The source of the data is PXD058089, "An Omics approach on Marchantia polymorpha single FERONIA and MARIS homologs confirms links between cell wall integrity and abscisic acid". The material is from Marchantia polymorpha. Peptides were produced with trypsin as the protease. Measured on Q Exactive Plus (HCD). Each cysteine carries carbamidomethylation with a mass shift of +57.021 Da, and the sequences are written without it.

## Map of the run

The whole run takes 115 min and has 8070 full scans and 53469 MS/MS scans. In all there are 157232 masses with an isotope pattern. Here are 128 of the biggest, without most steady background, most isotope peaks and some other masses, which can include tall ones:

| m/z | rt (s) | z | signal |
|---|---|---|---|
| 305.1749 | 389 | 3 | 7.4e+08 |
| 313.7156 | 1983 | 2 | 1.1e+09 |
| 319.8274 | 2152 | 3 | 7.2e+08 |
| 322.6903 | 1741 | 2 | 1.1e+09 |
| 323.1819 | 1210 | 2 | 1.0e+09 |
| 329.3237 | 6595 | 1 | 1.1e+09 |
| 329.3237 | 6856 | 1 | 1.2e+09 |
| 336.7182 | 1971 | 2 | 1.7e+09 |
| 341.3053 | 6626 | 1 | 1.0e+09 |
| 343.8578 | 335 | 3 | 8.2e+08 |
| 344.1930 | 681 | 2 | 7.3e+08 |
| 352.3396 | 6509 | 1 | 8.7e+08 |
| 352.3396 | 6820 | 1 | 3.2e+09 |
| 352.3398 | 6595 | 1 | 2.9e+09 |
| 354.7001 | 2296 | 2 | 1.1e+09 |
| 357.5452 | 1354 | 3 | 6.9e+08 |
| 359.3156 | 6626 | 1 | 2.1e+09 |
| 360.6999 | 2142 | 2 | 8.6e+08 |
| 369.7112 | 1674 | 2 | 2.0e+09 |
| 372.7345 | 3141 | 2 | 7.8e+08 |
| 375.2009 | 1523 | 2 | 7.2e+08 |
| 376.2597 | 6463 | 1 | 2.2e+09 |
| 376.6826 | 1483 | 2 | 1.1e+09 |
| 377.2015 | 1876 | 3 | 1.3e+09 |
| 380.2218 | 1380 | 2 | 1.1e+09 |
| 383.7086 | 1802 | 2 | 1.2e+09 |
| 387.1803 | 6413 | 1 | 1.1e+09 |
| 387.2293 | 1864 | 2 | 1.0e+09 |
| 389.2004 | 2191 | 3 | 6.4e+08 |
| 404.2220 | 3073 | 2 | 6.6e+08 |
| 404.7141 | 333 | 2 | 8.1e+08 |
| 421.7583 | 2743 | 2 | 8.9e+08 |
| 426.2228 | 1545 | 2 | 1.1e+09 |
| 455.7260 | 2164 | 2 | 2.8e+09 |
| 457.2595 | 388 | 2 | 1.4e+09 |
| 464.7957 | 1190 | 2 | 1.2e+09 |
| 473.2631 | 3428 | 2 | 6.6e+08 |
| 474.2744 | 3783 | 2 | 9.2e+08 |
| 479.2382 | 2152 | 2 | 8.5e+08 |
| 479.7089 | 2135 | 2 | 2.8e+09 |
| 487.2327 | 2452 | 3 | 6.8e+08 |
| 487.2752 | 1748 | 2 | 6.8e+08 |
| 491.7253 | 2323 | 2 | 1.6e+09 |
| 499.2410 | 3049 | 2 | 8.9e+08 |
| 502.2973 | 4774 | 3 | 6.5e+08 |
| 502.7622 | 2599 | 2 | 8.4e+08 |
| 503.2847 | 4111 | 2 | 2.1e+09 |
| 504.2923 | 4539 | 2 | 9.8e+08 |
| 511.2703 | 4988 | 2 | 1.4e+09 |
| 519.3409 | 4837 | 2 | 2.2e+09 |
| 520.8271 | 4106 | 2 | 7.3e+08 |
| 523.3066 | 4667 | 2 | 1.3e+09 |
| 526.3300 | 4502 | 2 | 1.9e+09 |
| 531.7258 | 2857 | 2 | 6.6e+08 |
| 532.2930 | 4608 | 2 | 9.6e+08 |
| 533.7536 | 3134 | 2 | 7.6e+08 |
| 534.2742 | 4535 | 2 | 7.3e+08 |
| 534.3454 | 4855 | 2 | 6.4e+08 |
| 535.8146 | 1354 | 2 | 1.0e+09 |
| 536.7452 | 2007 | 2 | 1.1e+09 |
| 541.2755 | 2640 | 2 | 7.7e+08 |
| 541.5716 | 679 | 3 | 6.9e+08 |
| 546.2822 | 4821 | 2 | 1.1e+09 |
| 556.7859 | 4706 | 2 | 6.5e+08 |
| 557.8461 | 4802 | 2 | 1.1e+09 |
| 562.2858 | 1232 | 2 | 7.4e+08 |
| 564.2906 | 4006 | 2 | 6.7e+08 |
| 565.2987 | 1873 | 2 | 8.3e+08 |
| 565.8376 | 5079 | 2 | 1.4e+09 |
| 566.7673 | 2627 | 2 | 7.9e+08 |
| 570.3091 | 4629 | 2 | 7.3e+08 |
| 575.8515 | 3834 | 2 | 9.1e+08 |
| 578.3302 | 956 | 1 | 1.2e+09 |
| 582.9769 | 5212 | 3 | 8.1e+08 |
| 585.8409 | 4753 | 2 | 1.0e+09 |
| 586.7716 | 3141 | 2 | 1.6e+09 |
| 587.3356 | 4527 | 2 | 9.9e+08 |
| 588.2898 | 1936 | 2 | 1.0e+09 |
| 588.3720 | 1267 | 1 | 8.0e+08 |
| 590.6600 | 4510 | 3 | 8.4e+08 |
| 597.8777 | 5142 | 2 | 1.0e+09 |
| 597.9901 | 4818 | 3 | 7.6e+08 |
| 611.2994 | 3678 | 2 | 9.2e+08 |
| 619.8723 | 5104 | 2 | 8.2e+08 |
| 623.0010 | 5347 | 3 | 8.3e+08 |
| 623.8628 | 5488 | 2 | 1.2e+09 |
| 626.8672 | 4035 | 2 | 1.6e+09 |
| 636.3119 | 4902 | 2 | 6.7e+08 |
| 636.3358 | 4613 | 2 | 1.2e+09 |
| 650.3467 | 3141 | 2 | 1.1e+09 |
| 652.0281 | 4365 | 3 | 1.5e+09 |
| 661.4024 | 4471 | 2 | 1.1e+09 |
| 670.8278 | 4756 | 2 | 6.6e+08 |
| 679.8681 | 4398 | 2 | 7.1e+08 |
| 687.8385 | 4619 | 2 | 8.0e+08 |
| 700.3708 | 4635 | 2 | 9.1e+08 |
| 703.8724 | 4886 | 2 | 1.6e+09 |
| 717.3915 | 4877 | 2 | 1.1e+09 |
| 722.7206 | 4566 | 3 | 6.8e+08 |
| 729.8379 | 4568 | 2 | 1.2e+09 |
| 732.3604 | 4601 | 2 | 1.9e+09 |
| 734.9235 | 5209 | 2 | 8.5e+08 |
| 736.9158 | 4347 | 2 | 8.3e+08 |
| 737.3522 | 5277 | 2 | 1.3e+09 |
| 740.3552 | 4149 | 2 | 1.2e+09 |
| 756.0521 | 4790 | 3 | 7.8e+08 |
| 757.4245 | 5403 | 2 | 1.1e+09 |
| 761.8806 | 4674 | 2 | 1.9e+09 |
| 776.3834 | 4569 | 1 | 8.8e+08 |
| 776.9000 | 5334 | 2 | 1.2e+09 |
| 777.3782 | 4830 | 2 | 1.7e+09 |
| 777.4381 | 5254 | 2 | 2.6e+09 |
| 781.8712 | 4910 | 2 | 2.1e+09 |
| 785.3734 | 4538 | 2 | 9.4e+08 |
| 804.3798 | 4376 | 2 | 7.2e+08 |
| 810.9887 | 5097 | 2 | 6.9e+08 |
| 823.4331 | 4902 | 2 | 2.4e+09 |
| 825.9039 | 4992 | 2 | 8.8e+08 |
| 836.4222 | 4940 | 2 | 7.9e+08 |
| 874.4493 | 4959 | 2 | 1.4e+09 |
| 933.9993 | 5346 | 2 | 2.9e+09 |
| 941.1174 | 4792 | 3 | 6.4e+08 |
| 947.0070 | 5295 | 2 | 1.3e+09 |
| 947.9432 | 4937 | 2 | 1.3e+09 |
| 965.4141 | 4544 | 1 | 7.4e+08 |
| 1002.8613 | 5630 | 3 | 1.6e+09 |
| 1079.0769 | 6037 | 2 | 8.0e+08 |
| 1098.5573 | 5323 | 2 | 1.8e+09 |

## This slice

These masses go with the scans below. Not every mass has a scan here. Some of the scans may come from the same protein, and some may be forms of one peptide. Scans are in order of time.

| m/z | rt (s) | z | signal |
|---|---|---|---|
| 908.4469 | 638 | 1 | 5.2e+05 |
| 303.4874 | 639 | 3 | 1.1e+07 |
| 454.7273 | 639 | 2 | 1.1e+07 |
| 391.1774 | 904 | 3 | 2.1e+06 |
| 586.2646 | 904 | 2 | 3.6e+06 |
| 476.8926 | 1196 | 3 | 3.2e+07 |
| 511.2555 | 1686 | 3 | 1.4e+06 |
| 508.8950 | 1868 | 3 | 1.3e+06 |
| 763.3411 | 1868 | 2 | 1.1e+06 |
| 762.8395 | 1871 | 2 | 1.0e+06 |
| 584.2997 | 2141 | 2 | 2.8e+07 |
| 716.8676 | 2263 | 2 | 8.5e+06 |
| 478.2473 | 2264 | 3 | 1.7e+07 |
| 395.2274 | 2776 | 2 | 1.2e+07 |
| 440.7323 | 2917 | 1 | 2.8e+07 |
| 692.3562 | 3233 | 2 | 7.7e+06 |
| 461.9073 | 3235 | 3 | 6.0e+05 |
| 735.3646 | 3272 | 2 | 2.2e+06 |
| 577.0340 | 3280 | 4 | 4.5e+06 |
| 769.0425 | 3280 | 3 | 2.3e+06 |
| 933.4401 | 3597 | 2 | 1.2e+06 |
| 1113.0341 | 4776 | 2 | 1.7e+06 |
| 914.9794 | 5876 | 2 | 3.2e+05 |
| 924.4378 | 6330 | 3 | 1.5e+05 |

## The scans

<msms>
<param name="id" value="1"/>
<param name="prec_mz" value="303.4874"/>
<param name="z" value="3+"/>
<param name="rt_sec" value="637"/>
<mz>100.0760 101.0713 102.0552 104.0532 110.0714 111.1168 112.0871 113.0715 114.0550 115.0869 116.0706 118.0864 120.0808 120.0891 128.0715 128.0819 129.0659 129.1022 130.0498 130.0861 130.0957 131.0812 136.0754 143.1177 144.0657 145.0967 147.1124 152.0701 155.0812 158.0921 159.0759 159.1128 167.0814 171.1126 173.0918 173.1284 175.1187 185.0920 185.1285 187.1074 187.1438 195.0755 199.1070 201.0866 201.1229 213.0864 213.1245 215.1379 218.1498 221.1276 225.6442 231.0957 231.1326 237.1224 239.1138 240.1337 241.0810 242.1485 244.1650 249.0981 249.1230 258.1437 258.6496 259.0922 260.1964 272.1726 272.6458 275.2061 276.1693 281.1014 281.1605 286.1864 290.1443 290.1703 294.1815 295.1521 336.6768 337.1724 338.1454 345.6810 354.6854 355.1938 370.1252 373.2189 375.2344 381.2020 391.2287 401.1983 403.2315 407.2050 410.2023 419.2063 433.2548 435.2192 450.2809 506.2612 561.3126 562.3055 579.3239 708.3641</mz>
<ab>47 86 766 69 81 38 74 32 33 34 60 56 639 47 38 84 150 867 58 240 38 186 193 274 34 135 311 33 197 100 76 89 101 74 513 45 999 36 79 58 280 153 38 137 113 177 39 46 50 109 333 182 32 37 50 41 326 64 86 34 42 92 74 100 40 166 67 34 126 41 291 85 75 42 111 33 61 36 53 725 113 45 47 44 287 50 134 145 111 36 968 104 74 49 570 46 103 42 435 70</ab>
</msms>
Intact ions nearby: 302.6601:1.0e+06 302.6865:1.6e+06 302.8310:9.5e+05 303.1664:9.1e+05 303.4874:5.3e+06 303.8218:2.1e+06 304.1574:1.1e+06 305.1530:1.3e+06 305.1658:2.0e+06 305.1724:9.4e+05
Explained peaks:
y1+ +R: 175.1187
y3+ +FK: 450.2809
y3++: 225.6442
y4+ +E: 579.3239
y5+ +E: 708.3641
y5++: 354.6854
y6++ +E: 419.2063
b2+ +AE: 201.0866
y1-NH3+: 158.0921
y2-NH3+: 286.1864
y3-NH3+: 433.2548
y4-H2O+: 561.3126
y4-H2O++: 281.1605
y5-H2O++: 345.6810
y6-H2O++: 410.2023
a2+: 173.0918
internal-EE-CO: 231.0957
internal-EE-H2O: 241.0810
internal-EE: 259.0922
internal-FK: 276.1693
immonium E: 102.0552
immonium R-NH3: 112.0871
immonium F: 120.0808
Possible peptides:
* AEEEFKR [confident, 99%]
Source protein: Transducin/WD40 repeat-like superfamily protein (Mp_6g18150, A0AAF6BT99)

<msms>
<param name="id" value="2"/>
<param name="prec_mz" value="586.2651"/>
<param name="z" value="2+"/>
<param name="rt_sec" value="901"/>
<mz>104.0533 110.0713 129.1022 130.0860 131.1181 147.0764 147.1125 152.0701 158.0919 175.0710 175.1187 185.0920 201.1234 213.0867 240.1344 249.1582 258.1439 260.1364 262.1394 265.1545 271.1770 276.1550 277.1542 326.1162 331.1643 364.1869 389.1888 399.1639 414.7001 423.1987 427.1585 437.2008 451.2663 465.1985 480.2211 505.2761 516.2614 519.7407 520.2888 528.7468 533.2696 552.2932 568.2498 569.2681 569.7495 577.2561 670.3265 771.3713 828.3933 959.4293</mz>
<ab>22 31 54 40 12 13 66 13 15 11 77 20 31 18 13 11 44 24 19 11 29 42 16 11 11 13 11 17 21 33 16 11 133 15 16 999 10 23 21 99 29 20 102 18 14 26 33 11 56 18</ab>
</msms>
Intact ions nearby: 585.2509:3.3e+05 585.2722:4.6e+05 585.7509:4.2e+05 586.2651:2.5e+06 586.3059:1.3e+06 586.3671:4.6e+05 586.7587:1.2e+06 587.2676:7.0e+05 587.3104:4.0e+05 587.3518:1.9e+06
Explained peaks:
y1+ +R: 175.1187
y5+: 533.2696
y6+ +H: 670.3265
y7+ +T: 771.3713
y8+ +G: 828.3933
y8++: 414.7001
y9+ +M: 959.4293
y9++: 480.2211
y10++ +P: 528.7468
b2+ +DP: 213.0867
b8++: 399.1639
y1-NH3+: 158.0919
y10-H2O++: 519.7407
b3-H2O+: 326.1162
a2+: 185.0920
precursor-H2O++: 577.2561
immonium M: 104.0533
immonium H: 110.0713
Possible peptides:
* DPMGTHSAAER [fairly confident, 90%]
Source protein: Transducin/WD40 repeat-like superfamily protein (Mp_6g18150, A0AAF6BT99)

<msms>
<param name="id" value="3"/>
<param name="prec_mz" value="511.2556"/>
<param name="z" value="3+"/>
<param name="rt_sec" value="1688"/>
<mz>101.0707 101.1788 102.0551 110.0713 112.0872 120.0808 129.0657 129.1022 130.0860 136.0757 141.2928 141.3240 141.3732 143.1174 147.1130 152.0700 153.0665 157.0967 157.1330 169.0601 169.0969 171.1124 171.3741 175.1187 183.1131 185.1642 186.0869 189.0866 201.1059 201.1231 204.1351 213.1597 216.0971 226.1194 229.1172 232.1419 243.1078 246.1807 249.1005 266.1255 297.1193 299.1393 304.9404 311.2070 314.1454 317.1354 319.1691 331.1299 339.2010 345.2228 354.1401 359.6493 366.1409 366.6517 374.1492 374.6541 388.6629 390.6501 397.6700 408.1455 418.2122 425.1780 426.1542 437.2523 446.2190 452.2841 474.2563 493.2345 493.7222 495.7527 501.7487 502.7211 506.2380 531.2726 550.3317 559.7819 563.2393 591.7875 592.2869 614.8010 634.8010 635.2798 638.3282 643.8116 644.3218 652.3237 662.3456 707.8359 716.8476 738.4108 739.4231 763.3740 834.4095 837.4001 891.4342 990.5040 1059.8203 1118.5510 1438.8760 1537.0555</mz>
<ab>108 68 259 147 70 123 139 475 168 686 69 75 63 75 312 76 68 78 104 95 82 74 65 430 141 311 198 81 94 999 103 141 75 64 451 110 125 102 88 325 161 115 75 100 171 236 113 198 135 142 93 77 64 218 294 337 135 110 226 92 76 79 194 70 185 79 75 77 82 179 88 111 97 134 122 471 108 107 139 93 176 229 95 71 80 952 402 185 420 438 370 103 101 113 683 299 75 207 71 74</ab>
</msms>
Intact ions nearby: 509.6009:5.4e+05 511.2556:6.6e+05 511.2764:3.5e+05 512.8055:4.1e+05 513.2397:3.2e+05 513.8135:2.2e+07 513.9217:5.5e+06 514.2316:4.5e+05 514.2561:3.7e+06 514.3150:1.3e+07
Explained peaks:
y1+ +R: 175.1187
y4+ +EMA: 506.2380
y5+ +E: 635.2798
y6+ +K: 763.3740
y7+ +A: 834.4095
y8+ +G: 891.4342
y8++: 446.2190
y9+ +V: 990.5040
y9++: 495.7527
y10++ +A: 531.2726
y11+ +G: 1118.5510
y11++: 559.7819
y13++ +GQ: 652.3237
y14++ +E: 716.8476
b2+ +VE: 229.1172
b13++: 643.8116
y12-H2O++: 614.8010
y14-H2O++: 707.8359
b13-H2O++: 634.8010
a2+: 201.1231
internal-GQG: 243.1078
internal-GQGA: 314.1454
immonium Q: 101.0707
immonium E: 102.0551
immonium R-NH3: 112.0872
Possible peptides:
* VEGQGAVGAKEEMAR [confident, 99%]
Source protein: Transducin/WD40 repeat-like superfamily protein (Mp_6g18150, A0AAF6BT99)

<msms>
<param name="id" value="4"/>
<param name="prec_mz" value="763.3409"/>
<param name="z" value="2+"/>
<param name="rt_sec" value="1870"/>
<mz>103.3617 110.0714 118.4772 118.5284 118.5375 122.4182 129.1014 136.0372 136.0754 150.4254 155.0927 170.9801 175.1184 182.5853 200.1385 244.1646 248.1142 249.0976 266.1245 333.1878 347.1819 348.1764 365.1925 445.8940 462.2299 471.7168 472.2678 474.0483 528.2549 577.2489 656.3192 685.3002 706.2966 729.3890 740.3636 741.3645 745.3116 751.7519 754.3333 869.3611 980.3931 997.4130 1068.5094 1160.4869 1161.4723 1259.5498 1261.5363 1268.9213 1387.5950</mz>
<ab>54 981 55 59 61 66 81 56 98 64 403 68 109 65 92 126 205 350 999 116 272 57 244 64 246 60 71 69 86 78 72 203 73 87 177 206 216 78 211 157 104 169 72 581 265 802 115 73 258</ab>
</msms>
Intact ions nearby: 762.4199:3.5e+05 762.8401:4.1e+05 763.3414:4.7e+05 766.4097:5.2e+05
Explained peaks:
y1+ +R: 175.1184
y3+ +TG: 333.1878
y4+ +E: 462.2299
y5+ +D: 577.2489
y6+ +E: 706.2966
y7+ +Y: 869.3611
y8+ +Q: 997.4130
y9+ +Y: 1160.4869
y10+ +V: 1259.5498
y11+ +Q: 1387.5950
b2+ +HQ: 266.1245
b3+ +V: 365.1925
b4+ +Y: 528.2549
b5+ +Q: 656.3192
y8-NH3+: 980.3931
y11-H2O++: 685.3002
b2-H2O+: 248.1142
b2-NH3+: 249.0976
b3-H2O+: 347.1819
precursor-NH3++: 754.3333
immonium H: 110.0714
immonium Y: 136.0754
Possible peptides:
* HQVYQYEDETGR as its M+1 isotope [confident, 99%]
Source protein: Transducin/WD40 repeat-like superfamily protein (Mp_6g18150, A0AAF6BT99)

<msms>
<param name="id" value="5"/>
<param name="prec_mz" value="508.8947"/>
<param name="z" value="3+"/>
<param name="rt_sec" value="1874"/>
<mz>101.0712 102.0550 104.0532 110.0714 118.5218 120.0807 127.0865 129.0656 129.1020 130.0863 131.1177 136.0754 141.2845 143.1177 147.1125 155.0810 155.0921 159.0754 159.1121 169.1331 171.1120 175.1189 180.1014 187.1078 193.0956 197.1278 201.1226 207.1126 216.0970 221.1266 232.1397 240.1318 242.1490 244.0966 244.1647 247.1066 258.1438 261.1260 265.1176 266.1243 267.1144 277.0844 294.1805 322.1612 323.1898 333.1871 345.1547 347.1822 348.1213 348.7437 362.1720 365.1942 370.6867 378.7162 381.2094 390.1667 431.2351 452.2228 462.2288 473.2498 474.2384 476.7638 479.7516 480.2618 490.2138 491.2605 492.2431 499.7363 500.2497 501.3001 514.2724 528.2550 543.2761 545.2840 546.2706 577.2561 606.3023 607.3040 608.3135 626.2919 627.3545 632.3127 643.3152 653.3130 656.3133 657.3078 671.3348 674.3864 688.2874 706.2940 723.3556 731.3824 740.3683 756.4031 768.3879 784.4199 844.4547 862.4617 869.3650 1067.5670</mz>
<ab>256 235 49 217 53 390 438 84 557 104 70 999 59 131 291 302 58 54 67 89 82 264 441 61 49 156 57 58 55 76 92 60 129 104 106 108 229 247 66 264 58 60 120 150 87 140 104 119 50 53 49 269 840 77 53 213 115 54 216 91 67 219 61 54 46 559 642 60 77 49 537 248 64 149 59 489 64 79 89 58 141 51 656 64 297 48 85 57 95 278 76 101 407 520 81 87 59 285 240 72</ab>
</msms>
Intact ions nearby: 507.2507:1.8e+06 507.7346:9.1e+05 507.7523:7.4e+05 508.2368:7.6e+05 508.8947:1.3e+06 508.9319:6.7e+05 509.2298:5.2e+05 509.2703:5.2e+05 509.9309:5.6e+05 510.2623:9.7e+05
Explained peaks:
y1+ +R: 175.1189
y2+ +G: 232.1397
y3+ +T: 333.1871
y4+ +E: 462.2288
y5+ +D: 577.2561
y6+ +E: 706.2940
y7+ +Y: 869.3650
b2+ +HQ: 266.1243
b3+ +V: 365.1942
b4+ +Y: 528.2550
b5+ +Q: 656.3133
y6-H2O+: 688.2874
b3-H2O+: 347.1822
immonium Q: 101.0712
immonium E: 102.0550
immonium H: 110.0714
immonium Y: 136.0754
Possible peptides:
* HQVYQYEDETGR [confident, 99%]
Source protein: Transducin/WD40 repeat-like superfamily protein (Mp_6g18150, A0AAF6BT99)

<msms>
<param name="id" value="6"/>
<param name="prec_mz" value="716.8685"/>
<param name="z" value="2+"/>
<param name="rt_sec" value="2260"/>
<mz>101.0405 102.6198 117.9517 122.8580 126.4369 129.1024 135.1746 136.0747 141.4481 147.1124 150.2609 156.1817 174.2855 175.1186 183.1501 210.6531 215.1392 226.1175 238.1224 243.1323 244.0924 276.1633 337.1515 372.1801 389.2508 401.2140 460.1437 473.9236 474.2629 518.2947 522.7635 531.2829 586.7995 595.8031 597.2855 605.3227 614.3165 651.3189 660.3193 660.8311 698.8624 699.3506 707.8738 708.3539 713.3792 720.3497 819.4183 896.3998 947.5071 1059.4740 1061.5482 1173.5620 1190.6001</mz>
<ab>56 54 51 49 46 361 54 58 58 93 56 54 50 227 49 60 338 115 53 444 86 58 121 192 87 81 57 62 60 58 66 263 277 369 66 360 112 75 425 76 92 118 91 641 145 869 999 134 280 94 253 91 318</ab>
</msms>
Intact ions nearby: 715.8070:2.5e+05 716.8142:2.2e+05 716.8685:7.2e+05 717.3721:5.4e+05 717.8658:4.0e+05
Explained peaks:
y1+ +R: 175.1186
y2+ +T: 276.1633
y3+ +L: 389.2508
y4+ +E: 518.2947
y5+ +S: 605.3227
y6+ +D: 720.3497
y7+ +V: 819.4183
y8+ +K: 947.5071
y8++: 474.2629
y9+ +N: 1061.5482
y9++: 531.2829
y10+ +E: 1190.6001
y10++: 595.8031
y11++ +E: 660.3193
b2+ +LE: 243.1323
b3+ +E: 372.1801
b5+ +NK: 614.3165
b6+ +V: 713.3792
y7-H2O++: 401.2140
y9-NH3++: 522.7635
y10-NH3+: 1173.5620
y10-H2O++: 586.7995
y11-H2O++: 651.3189
b5-NH3+: 597.2855
a2+: 215.1392
precursor-H2O++: 707.8738
precursor-NH3++: 708.3539
internal-EN: 244.0924
Possible peptides:
* LEENKVDSELTR [confident, 99%]
Source protein: Transducin/WD40 repeat-like superfamily protein (Mp_6g18150, A0AAF6BT99)

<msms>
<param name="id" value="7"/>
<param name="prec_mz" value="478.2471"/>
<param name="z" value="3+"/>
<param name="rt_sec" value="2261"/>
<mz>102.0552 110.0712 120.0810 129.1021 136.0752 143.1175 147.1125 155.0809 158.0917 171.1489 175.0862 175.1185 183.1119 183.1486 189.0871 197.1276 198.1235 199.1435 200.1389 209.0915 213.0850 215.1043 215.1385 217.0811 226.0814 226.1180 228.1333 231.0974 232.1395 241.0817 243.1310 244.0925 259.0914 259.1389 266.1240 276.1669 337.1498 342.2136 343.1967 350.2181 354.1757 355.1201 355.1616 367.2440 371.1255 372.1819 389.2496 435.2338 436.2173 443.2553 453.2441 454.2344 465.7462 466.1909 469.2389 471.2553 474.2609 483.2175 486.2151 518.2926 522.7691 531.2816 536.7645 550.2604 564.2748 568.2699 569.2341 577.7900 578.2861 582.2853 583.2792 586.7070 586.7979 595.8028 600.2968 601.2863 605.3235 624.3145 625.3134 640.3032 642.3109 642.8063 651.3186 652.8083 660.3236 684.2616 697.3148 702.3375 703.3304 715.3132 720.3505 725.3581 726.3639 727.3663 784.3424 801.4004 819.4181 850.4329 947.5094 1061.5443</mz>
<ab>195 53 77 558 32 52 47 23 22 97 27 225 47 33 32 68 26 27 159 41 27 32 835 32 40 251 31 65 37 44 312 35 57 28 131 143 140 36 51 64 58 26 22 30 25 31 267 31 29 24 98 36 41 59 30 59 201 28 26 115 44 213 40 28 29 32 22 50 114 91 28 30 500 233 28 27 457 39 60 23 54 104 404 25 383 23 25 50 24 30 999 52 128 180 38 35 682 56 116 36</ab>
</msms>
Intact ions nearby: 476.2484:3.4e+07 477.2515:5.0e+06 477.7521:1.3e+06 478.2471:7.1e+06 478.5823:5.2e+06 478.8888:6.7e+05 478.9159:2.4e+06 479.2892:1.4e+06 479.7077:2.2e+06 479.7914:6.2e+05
Same neutral mass as scan 6, in a different charge state and at about the same time. Shared peaks include that scan's y5+, y6+, y7+, y8+, y8++, y9++, y10++ and y11++.
Explained peaks:
y1+ +R: 175.1185
y2+ +T: 276.1669
y3+ +L: 389.2496
y4+ +E: 518.2926
y5+ +S: 605.3235
y6+ +D: 720.3505
y7+ +V: 819.4181
y8+ +K: 947.5094
y8++: 474.2609
y9++ +N: 531.2816
y10++ +E: 595.8028
y11++ +E: 660.3236
b2+ +LE: 243.1310
b4+ +EN: 486.2151
y1-NH3+: 158.0917
y2-NH3+: 259.1389
y6-H2O+: 702.3375
y6-NH3+: 703.3304
y7-H2O+: 801.4004
y8-NH3++: 465.7462
y9-NH3++: 522.7691
y10-H2O++: 586.7979
y11-H2O++: 651.3186
a2+: 215.1385
internal-SE-CO: 189.0871
internal-VD: 215.1043
internal-SE: 217.0811
internal-EN-H2O: 226.0814
internal-EE-CO: 231.0974
internal-EE-H2O: 241.0817
internal-EN: 244.0925
internal-EE: 259.0914
internal-NKV: 342.2136
internal-KVD: 343.1967
internal-ENKV: 471.2553
immonium E: 102.0552
Possible peptides:
* LEENKVDSELTR [confident, 99%]
Source protein: Transducin/WD40 repeat-like superfamily protein (Mp_6g18150, A0AAF6BT99)

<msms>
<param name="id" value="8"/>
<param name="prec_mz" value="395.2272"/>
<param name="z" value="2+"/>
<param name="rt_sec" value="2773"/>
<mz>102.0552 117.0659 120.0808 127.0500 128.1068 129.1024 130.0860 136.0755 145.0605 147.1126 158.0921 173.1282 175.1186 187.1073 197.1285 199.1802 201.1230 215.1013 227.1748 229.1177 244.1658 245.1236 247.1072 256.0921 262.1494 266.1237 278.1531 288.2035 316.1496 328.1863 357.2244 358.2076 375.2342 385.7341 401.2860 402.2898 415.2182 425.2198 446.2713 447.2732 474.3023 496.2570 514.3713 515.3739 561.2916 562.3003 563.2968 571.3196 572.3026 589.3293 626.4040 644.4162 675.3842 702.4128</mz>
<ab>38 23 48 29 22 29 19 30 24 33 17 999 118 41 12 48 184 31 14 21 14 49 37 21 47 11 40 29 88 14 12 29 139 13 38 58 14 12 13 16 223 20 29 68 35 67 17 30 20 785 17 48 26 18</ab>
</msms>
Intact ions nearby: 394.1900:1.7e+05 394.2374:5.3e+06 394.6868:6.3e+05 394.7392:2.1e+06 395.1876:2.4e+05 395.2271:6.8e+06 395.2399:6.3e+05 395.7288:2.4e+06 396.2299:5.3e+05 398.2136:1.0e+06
Explained peaks:
y1+ +R: 175.1186
y2+ +S: 262.1494
y3+ +L: 375.2342
y4+ +V: 474.3023
y5+ +D: 589.3293
y6+ +L: 702.4128
b2+ +SL: 201.1230
b3+ +D: 316.1496
b4+ +V: 415.2182
y1-NH3+: 158.0921
y2-NH3+: 245.1236
y3-H2O+: 357.2244
y3-NH3+: 358.2076
y5-H2O+: 571.3196
y5-NH3+: 572.3026
a2+: 173.1282
internal-DV-CO: 187.1073
internal-DV: 215.1013
internal-LD: 229.1177
internal-LDV: 328.1863
Possible peptides:
* SLDVLSR [confident, 99%]
Source protein: Transducin/WD40 repeat-like superfamily protein (Mp_6g18150, A0AAF6BT99)

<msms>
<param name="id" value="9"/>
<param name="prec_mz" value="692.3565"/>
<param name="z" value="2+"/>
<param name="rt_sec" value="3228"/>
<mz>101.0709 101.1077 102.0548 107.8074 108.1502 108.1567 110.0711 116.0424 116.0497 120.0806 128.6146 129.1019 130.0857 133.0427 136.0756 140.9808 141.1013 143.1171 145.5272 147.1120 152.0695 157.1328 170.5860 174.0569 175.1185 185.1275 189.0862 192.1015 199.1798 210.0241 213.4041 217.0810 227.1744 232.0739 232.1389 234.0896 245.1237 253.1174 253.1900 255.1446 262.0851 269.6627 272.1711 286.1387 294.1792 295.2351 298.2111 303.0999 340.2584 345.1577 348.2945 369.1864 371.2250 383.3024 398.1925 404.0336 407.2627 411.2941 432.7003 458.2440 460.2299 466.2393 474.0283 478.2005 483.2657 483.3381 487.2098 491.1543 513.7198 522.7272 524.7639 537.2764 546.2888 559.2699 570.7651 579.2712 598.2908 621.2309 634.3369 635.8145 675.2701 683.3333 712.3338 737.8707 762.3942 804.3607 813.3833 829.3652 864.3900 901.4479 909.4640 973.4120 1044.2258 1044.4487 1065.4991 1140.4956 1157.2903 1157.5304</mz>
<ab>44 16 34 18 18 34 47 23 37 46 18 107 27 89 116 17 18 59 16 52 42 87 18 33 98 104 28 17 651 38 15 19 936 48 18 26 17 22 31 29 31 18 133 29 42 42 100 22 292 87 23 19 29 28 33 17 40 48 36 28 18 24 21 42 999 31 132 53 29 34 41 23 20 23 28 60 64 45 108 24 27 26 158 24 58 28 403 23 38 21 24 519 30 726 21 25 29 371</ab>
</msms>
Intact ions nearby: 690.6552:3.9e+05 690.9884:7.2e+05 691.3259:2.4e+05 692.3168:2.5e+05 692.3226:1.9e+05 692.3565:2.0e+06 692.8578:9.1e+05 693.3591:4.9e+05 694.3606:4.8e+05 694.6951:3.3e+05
Explained peaks:
y1+ +R: 175.1185
y2+ +P: 272.1711
y4+ +PN: 483.2657
y5+ +D: 598.2908
y6+ +N: 712.3338
y7+ +T: 813.3833
y8+ +C: 973.4120
y8++: 487.2098
y9+ +A: 1044.4487
y9++: 522.7272
y10+ +L: 1157.5304
y10++: 579.2712
y11++ +L: 635.8145
b2+ +LL: 227.1744
b3+ +L: 340.2584
b4+ +A: 411.2941
b8+: 901.4479
y2-NH3+: 255.1446
y3-NH3+: 369.1864
y4-NH3+: 466.2393
y7-H2O++: 398.1925
y8-H2O++: 478.2005
y9-H2O++: 513.7198
y10-NH3+: 1140.4956
a2+: 199.1798
a4+: 383.3024
internal-LA-CO: 157.1328
internal-LA: 185.1275
internal-AC: 232.0739
internal-CT-CO: 234.0896
internal-CT: 262.0851
internal-LLA: 298.2111
internal-LAC: 345.1577
internal-LLAC: 458.2440
internal-CTND: 491.1543
immonium C(cam): 133.0427
Possible peptides:
* LLLACTNDPNPR [confident, 99%]
Source protein: Transducin/WD40 repeat-like superfamily protein (Mp_6g18150, A0AAF6BT99)

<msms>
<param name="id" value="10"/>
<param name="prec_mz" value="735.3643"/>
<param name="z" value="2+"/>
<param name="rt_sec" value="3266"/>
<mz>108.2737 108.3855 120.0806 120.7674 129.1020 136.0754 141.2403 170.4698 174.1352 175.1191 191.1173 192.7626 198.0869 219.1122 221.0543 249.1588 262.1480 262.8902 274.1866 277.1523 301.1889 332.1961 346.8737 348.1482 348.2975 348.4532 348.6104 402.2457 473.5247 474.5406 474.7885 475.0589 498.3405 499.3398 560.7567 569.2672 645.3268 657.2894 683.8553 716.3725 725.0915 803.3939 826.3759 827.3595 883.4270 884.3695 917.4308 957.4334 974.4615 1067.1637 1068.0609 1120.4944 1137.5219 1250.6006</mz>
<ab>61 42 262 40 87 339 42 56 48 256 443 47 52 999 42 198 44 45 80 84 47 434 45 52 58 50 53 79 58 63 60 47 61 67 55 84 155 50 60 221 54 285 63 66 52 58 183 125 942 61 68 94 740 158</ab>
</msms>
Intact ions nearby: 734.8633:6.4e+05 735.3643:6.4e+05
Explained peaks:
y1+ +R: 175.1191
y2+ +V: 274.1866
y3+ +Q: 402.2457
y5+ +NE: 645.3268
y6+ +A: 716.3725
y7+ +S: 803.3939
y8+ +N: 917.4308
y9+ +G: 974.4615
y10+ +Y: 1137.5219
y10++: 569.2672
y11+ +L: 1250.6006
b2+ +AF: 219.1122
b3+ +L: 332.1961
y9-NH3+: 957.4334
y10-NH3+: 1120.4944
y10-NH3++: 560.7567
a2+: 191.1173
internal-LY-CO: 249.1588
internal-LY: 277.1523
immonium F: 120.0806
immonium Y: 136.0754
Possible peptides:
* AFLYGNSANEQVR as its M+1 isotope [confident, 99%]
Source protein: Transducin/WD40 repeat-like superfamily protein (Mp_6g18150, A0AAF6BT99)

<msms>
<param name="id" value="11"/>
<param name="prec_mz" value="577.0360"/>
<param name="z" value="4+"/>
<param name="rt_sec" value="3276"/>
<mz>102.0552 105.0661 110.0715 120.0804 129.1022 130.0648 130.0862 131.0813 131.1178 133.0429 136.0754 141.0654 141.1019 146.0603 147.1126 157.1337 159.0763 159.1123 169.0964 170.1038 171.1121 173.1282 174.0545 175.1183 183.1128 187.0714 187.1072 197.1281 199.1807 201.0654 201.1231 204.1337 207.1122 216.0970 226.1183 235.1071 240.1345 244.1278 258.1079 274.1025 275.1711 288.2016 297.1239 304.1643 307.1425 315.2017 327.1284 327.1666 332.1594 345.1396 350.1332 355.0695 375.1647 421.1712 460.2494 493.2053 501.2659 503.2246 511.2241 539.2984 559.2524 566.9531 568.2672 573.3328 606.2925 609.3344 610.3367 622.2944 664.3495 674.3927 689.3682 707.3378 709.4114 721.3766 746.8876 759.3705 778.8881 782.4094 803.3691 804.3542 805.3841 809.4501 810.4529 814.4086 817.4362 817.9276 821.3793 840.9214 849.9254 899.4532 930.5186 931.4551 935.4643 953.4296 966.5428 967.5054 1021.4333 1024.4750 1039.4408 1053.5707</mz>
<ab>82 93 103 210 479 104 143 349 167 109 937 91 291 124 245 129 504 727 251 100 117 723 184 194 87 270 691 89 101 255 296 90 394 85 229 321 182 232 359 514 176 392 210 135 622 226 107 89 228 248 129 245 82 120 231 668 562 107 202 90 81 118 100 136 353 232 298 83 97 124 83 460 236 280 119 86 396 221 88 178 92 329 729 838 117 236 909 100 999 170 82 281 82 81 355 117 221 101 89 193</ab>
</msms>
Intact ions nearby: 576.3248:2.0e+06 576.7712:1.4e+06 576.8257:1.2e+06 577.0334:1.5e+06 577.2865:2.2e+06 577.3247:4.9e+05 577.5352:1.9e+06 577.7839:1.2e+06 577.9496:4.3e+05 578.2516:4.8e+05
Explained peaks:
y1+ +K: 147.1126
y2+ +G: 204.1337
y3+ +A: 275.1711
y5+ +PE: 501.2659
y8+ +STK: 817.4362
y9+ +L: 930.5186
y12++ +HLM(ox): 664.3495
y14++ +GG: 721.3766
y15++ +D: 778.8881
y16++ +A: 814.4086
y17++ +A: 849.9254
y17+++: 566.9531
y18++ +Y: 931.4551
b2+ +VS: 187.1072
y1-H2O+: 129.1022
y1-NH3+: 130.0862
y15-CH4SO++: 746.8876
y16-CH4SO++: 782.4094
y17-CH4SO++: 817.9276
y17-H2O++: 840.9214
y18-CH4SO++: 899.4532
b2-H2O+: 169.0964
b3-H2O+: 240.1345
a2+: 159.1123
internal-ADA: 258.1079
internal-SAD: 274.1025
internal-SADA: 345.1396
internal-DAY: 350.1332
internal-ADAY: 421.1712
immonium E: 102.0552
immonium H: 110.0715
immonium Y: 136.0754
Possible peptides:
* VSADAYAADGGHLM(ox)LSTKPEAGK [confident, 99%]
Source protein: Transducin/WD40 repeat-like superfamily protein (Mp_6g18150, A0AAF6BT99)

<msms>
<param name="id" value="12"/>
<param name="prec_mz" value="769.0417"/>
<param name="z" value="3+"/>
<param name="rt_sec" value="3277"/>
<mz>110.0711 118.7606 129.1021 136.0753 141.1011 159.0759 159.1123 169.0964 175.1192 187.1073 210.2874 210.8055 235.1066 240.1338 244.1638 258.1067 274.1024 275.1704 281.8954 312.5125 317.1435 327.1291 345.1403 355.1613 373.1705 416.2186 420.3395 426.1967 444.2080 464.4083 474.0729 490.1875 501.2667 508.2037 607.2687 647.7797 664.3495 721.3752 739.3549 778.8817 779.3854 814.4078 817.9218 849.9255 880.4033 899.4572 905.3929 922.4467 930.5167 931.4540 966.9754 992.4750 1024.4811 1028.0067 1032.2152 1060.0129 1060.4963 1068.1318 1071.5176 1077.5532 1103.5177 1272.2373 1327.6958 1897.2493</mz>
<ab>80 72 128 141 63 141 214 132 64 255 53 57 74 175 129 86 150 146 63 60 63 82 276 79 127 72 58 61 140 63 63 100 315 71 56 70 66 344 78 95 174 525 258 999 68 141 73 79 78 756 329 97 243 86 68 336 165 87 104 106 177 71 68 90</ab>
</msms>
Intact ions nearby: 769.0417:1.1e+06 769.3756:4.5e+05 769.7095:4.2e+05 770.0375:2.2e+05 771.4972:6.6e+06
Same neutral mass as scan 11, at another charge and at about the same time. Recurring here: scan 11's y5+, y9+, y12++, y14++, y15++, y16++, y17++ and y18++.
Explained peaks:
y3+ +AGK: 275.1704
y5+ +PE: 501.2667
y9+: 930.5167
y10+ +M(ox): 1077.5532
y12+ +HL: 1327.6958
y12++: 664.3495
y14++ +GG: 721.3752
y15++ +D: 778.8817
y16++ +A: 814.4078
y17++ +A: 849.9255
y18++ +Y: 931.4540
y19++ +A: 966.9754
y20++ +D: 1024.4811
y21++ +A: 1060.0129
y22++ +S: 1103.5177
b2+ +VS: 187.1073
b4+ +AD: 373.1705
b5+ +A: 444.2080
b6+ +Y: 607.2687
y1-H2O+: 129.1021
y17-CH4SO++: 817.9218
y18-CH4SO++: 899.4572
y18-H2O++: 922.4467
y21-CH4SO++: 1028.0067
y22-CH4SO++: 1071.5176
b2-H2O+: 169.0964
b3-H2O+: 240.1338
b4-H2O+: 355.1613
b5-H2O+: 426.1967
a2+: 159.1123
internal-SA: 159.0759
internal-AY: 235.1066
internal-ADA: 258.1067
internal-SAD: 274.1024
internal-SADA: 345.1403
immonium H: 110.0711
immonium Y: 136.0753
y15++ isotope: 779.3854
Possible peptides:
* VSADAYAADGGHLM(ox)LSTKPEAGK [confident, 99%]
Source protein: Transducin/WD40 repeat-like superfamily protein (Mp_6g18150, A0AAF6BT99)

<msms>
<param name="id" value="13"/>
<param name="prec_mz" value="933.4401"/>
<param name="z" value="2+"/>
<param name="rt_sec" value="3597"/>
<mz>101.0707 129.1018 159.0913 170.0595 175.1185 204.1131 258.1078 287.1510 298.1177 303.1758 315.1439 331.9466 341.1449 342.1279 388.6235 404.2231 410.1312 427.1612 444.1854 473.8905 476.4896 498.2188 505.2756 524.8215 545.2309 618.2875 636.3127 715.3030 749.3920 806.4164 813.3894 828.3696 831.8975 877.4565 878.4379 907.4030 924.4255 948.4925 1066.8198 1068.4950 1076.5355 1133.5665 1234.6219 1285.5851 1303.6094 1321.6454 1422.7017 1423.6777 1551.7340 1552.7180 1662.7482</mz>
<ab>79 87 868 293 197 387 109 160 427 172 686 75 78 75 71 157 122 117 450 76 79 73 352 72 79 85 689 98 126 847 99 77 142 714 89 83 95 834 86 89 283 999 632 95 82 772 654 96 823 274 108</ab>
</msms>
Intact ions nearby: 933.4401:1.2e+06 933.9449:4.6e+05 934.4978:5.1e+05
Explained peaks:
y1+ +R: 175.1185
y2+ +Q: 303.1758
y3+ +T: 404.2231
y4+ +T: 505.2756
y5+ +M: 636.3127
y6+ +I: 749.3920
y7+ +G: 806.4164
y8+ +A: 877.4565
y9+ +A: 948.4925
y10+ +Q: 1076.5355
y11+ +G: 1133.5665
y12+ +T: 1234.6219
y13+ +S: 1321.6454
y14+ +T: 1422.7017
y15+ +E: 1551.7340
b2+ +WQ: 315.1439
b3+ +E: 444.1854
b4+ +T: 545.2309
y16-NH3+: 1662.7482
y16-NH3++: 831.8975
b2-NH3+: 298.1177
b3-NH3+: 427.1612
b6-H2O+: 715.3030
a2+: 287.1510
precursor-H2O++: 924.4255
internal-QE: 258.1078
immonium Q: 101.0707
immonium W: 159.0913
Possible peptides:
* WQETSTGQAAGIMTTQR [confident, 99%]
Source protein: Transducin/WD40 repeat-like superfamily protein (Mp_6g18150, A0AAF6BT99)

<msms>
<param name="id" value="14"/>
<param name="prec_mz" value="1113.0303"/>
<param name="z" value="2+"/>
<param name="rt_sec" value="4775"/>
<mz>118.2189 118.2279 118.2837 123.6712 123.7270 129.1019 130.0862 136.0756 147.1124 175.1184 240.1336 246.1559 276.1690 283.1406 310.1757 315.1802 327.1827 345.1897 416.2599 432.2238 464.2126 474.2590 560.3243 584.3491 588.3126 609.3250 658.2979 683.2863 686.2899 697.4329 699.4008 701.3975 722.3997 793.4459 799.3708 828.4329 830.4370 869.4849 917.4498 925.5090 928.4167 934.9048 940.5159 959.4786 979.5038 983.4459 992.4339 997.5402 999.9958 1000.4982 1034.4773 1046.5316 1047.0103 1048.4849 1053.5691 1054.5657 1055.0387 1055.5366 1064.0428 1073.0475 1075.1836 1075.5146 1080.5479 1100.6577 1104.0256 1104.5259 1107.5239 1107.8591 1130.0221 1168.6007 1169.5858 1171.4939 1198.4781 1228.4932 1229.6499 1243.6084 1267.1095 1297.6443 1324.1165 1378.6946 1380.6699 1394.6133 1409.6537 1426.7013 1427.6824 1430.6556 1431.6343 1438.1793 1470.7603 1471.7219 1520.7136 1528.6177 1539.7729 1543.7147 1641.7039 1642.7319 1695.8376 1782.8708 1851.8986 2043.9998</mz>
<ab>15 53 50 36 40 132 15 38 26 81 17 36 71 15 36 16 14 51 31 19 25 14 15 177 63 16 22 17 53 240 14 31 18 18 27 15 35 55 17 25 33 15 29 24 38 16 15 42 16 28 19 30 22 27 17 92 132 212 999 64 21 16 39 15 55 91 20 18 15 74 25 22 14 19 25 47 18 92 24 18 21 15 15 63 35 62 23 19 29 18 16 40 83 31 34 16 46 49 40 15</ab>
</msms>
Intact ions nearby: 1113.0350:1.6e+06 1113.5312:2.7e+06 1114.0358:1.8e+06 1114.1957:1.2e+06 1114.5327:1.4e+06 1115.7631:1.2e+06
Explained peaks:
y1+ +R: 175.1184
y2+ +A: 246.1559
y4+ +GL: 416.2599
y6+ +PA: 584.3491
y7+ +L: 697.4329
y9+ +GD: 869.4849
y10+ +A: 940.5159
y11+ +G: 997.5402
y12+ +G: 1054.5657
y13+ +N: 1168.6007
y14+ +E: 1297.6443
y15+ +E: 1426.7013
y16+ +L: 1539.7729
y18+ +GV: 1695.8376
y19+ +S: 1782.8708
b2+ +KF: 276.1690
b6+: 686.2899
b7+ +L: 799.3708
b8+ +E: 928.4167
b10+ +EN: 1171.4939
b15+: 1528.6177
b16+ +L: 1641.7039
y15-NH3+: 1409.6537
y20-H3PO4+: 1851.8986
y21-H3PO4++: 999.9958
b3-H3PO4+: 345.1897
b4-H3PO4+: 432.2238
b6-H3PO4+: 588.3126
b7-H3PO4+: 701.3975
b8-H3PO4+: 830.4370
b9-H3PO4+: 959.4786
b15-H3PO4+: 1430.6556
b16-H3PO4+: 1543.7147
a6+: 658.2979
precursor-H3PO4++: 1064.0428
precursor-H2O++: 1104.0256
precursor-NH3++: 1104.5259
y21-H3PO4++ isotope: 1000.4982
Possible peptides:
* KFS(ph)SGVLEENGGAGDLPAGLAR [fairly confident, 85%]
* KFSS(ph)GVLEENGGAGDLPAGLAR [doubtful, 15%]
The peaks do not settle the modification site.
Source protein: Transducin/WD40 repeat-like superfamily protein (Mp_6g18150, A0AAF6BT99)

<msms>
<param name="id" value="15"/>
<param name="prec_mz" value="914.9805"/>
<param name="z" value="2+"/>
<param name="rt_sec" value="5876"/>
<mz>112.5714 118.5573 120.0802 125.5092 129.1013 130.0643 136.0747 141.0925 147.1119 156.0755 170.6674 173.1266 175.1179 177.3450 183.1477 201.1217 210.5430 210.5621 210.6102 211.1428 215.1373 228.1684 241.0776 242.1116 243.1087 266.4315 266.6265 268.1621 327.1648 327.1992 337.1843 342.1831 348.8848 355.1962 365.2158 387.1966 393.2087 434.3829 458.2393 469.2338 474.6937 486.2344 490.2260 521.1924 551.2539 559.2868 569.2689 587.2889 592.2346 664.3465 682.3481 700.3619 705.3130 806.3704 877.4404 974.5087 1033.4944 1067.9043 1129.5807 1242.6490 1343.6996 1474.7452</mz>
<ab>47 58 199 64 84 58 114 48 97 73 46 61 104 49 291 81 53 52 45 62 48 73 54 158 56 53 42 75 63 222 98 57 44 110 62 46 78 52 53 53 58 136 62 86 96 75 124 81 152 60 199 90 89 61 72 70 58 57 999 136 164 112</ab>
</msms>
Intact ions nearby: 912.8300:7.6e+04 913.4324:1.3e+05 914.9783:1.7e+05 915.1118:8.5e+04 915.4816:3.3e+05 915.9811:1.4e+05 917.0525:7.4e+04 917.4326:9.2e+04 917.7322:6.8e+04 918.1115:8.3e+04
Explained peaks:
y1+ +H: 156.0755
y2+ +S: 243.1087
y4+ +DY: 521.1924
y5+ +A: 592.2346
y6+ +I: 705.3130
y7+ +T: 806.3704
y10+ +PLL: 1129.5807
y11+ +L: 1242.6490
y12+ +T: 1343.6996
y13+ +M: 1474.7452
b3+ +SGP: 242.1116
b4+ +I: 355.1962
b5+ +M: 486.2344
b6+ +T: 587.2889
b7+ +L: 700.3619
b4-H2O+: 337.1843
b6-H2O+: 569.2689
b7-H2O+: 682.3481
a4+: 327.1992
a5+: 458.2393
a6+: 559.2868
internal-PI-CO: 183.1477
internal-PI: 211.1428
internal-TL: 215.1373
internal-GPI: 268.1621
internal-PIM: 342.1831
immonium Y: 136.0747
Possible peptides:
* SGPIMTLPLLTIADYSH [confident, 99%]
Source protein: Transducin/WD40 repeat-like superfamily protein (Mp_6g18150, A0AAF6BT99)

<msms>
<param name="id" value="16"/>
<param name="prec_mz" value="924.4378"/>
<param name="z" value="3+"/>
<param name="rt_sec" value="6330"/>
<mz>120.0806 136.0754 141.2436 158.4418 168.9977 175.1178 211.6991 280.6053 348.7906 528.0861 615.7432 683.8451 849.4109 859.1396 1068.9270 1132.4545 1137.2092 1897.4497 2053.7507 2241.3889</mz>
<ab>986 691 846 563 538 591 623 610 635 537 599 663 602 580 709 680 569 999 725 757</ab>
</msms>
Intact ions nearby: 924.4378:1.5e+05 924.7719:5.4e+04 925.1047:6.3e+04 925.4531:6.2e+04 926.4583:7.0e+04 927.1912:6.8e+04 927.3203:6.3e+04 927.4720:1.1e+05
Explained peaks: no assignments
Possible peptides: no peptide assigned

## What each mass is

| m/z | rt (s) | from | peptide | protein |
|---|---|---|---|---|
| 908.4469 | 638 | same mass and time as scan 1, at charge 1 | AEEEFKR | Transducin/WD40 repeat-like superfamily protein (A0AAF6BT99) |
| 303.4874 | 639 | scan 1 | AEEEFKR | Transducin/WD40 repeat-like superfamily protein (A0AAF6BT99) |
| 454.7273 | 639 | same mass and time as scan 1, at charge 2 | AEEEFKR | Transducin/WD40 repeat-like superfamily protein (A0AAF6BT99) |
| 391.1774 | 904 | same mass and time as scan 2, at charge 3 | DPMGTHSAAER | Transducin/WD40 repeat-like superfamily protein (A0AAF6BT99) |
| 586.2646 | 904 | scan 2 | DPMGTHSAAER | Transducin/WD40 repeat-like superfamily protein (A0AAF6BT99) |
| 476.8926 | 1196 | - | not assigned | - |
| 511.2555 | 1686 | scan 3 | VEGQGAVGAKEEMAR | Transducin/WD40 repeat-like superfamily protein (A0AAF6BT99) |
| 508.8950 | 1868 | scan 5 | HQVYQYEDETGR | Transducin/WD40 repeat-like superfamily protein (A0AAF6BT99) |
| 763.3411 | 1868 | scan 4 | HQVYQYEDETGR as its M+1 isotope | Transducin/WD40 repeat-like superfamily protein (A0AAF6BT99) |
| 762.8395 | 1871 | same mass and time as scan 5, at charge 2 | HQVYQYEDETGR | Transducin/WD40 repeat-like superfamily protein (A0AAF6BT99) |
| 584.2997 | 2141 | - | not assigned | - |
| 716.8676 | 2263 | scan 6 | LEENKVDSELTR | Transducin/WD40 repeat-like superfamily protein (A0AAF6BT99) |
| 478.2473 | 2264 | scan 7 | LEENKVDSELTR | Transducin/WD40 repeat-like superfamily protein (A0AAF6BT99) |
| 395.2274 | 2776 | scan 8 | SLDVLSR | Transducin/WD40 repeat-like superfamily protein (A0AAF6BT99) |
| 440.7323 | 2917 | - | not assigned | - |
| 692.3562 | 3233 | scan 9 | LLLACTNDPNPR | Transducin/WD40 repeat-like superfamily protein (A0AAF6BT99) |
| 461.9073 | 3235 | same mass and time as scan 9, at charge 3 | LLLACTNDPNPR | Transducin/WD40 repeat-like superfamily protein (A0AAF6BT99) |
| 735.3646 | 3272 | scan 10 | AFLYGNSANEQVR as its M+1 isotope | Transducin/WD40 repeat-like superfamily protein (A0AAF6BT99) |
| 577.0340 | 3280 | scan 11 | VSADAYAADGGHLM(ox)LSTKPEAGK | Transducin/WD40 repeat-like superfamily protein (A0AAF6BT99) |
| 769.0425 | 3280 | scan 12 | VSADAYAADGGHLM(ox)LSTKPEAGK | Transducin/WD40 repeat-like superfamily protein (A0AAF6BT99) |
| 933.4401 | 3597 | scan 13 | WQETSTGQAAGIMTTQR | Transducin/WD40 repeat-like superfamily protein (A0AAF6BT99) |
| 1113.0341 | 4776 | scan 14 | KFS(ph)SGVLEENGGAGDLPAGLAR (site uncertain) | Transducin/WD40 repeat-like superfamily protein (A0AAF6BT99) |
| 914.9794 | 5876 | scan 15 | SGPIMTLPLLTIADYSH | Transducin/WD40 repeat-like superfamily protein (A0AAF6BT99) |
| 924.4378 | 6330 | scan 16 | not assigned | - |

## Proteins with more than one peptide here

- Scans 1, 2, 3, 4, 5, 6, 7, 8, 9, 10, 11, 12, 13, 14 and 15: 12 peptides of Transducin/WD40 repeat-like superfamily protein (Mp_6g18150, A0AAF6BT99). These scans cover residues 52-63, 484-513, 610-620, 760-782, 797-813, 886-897, 952-958, 1071-1082, 1184-1205, 1244-1250 and 1588-1602 of its 1736 residues.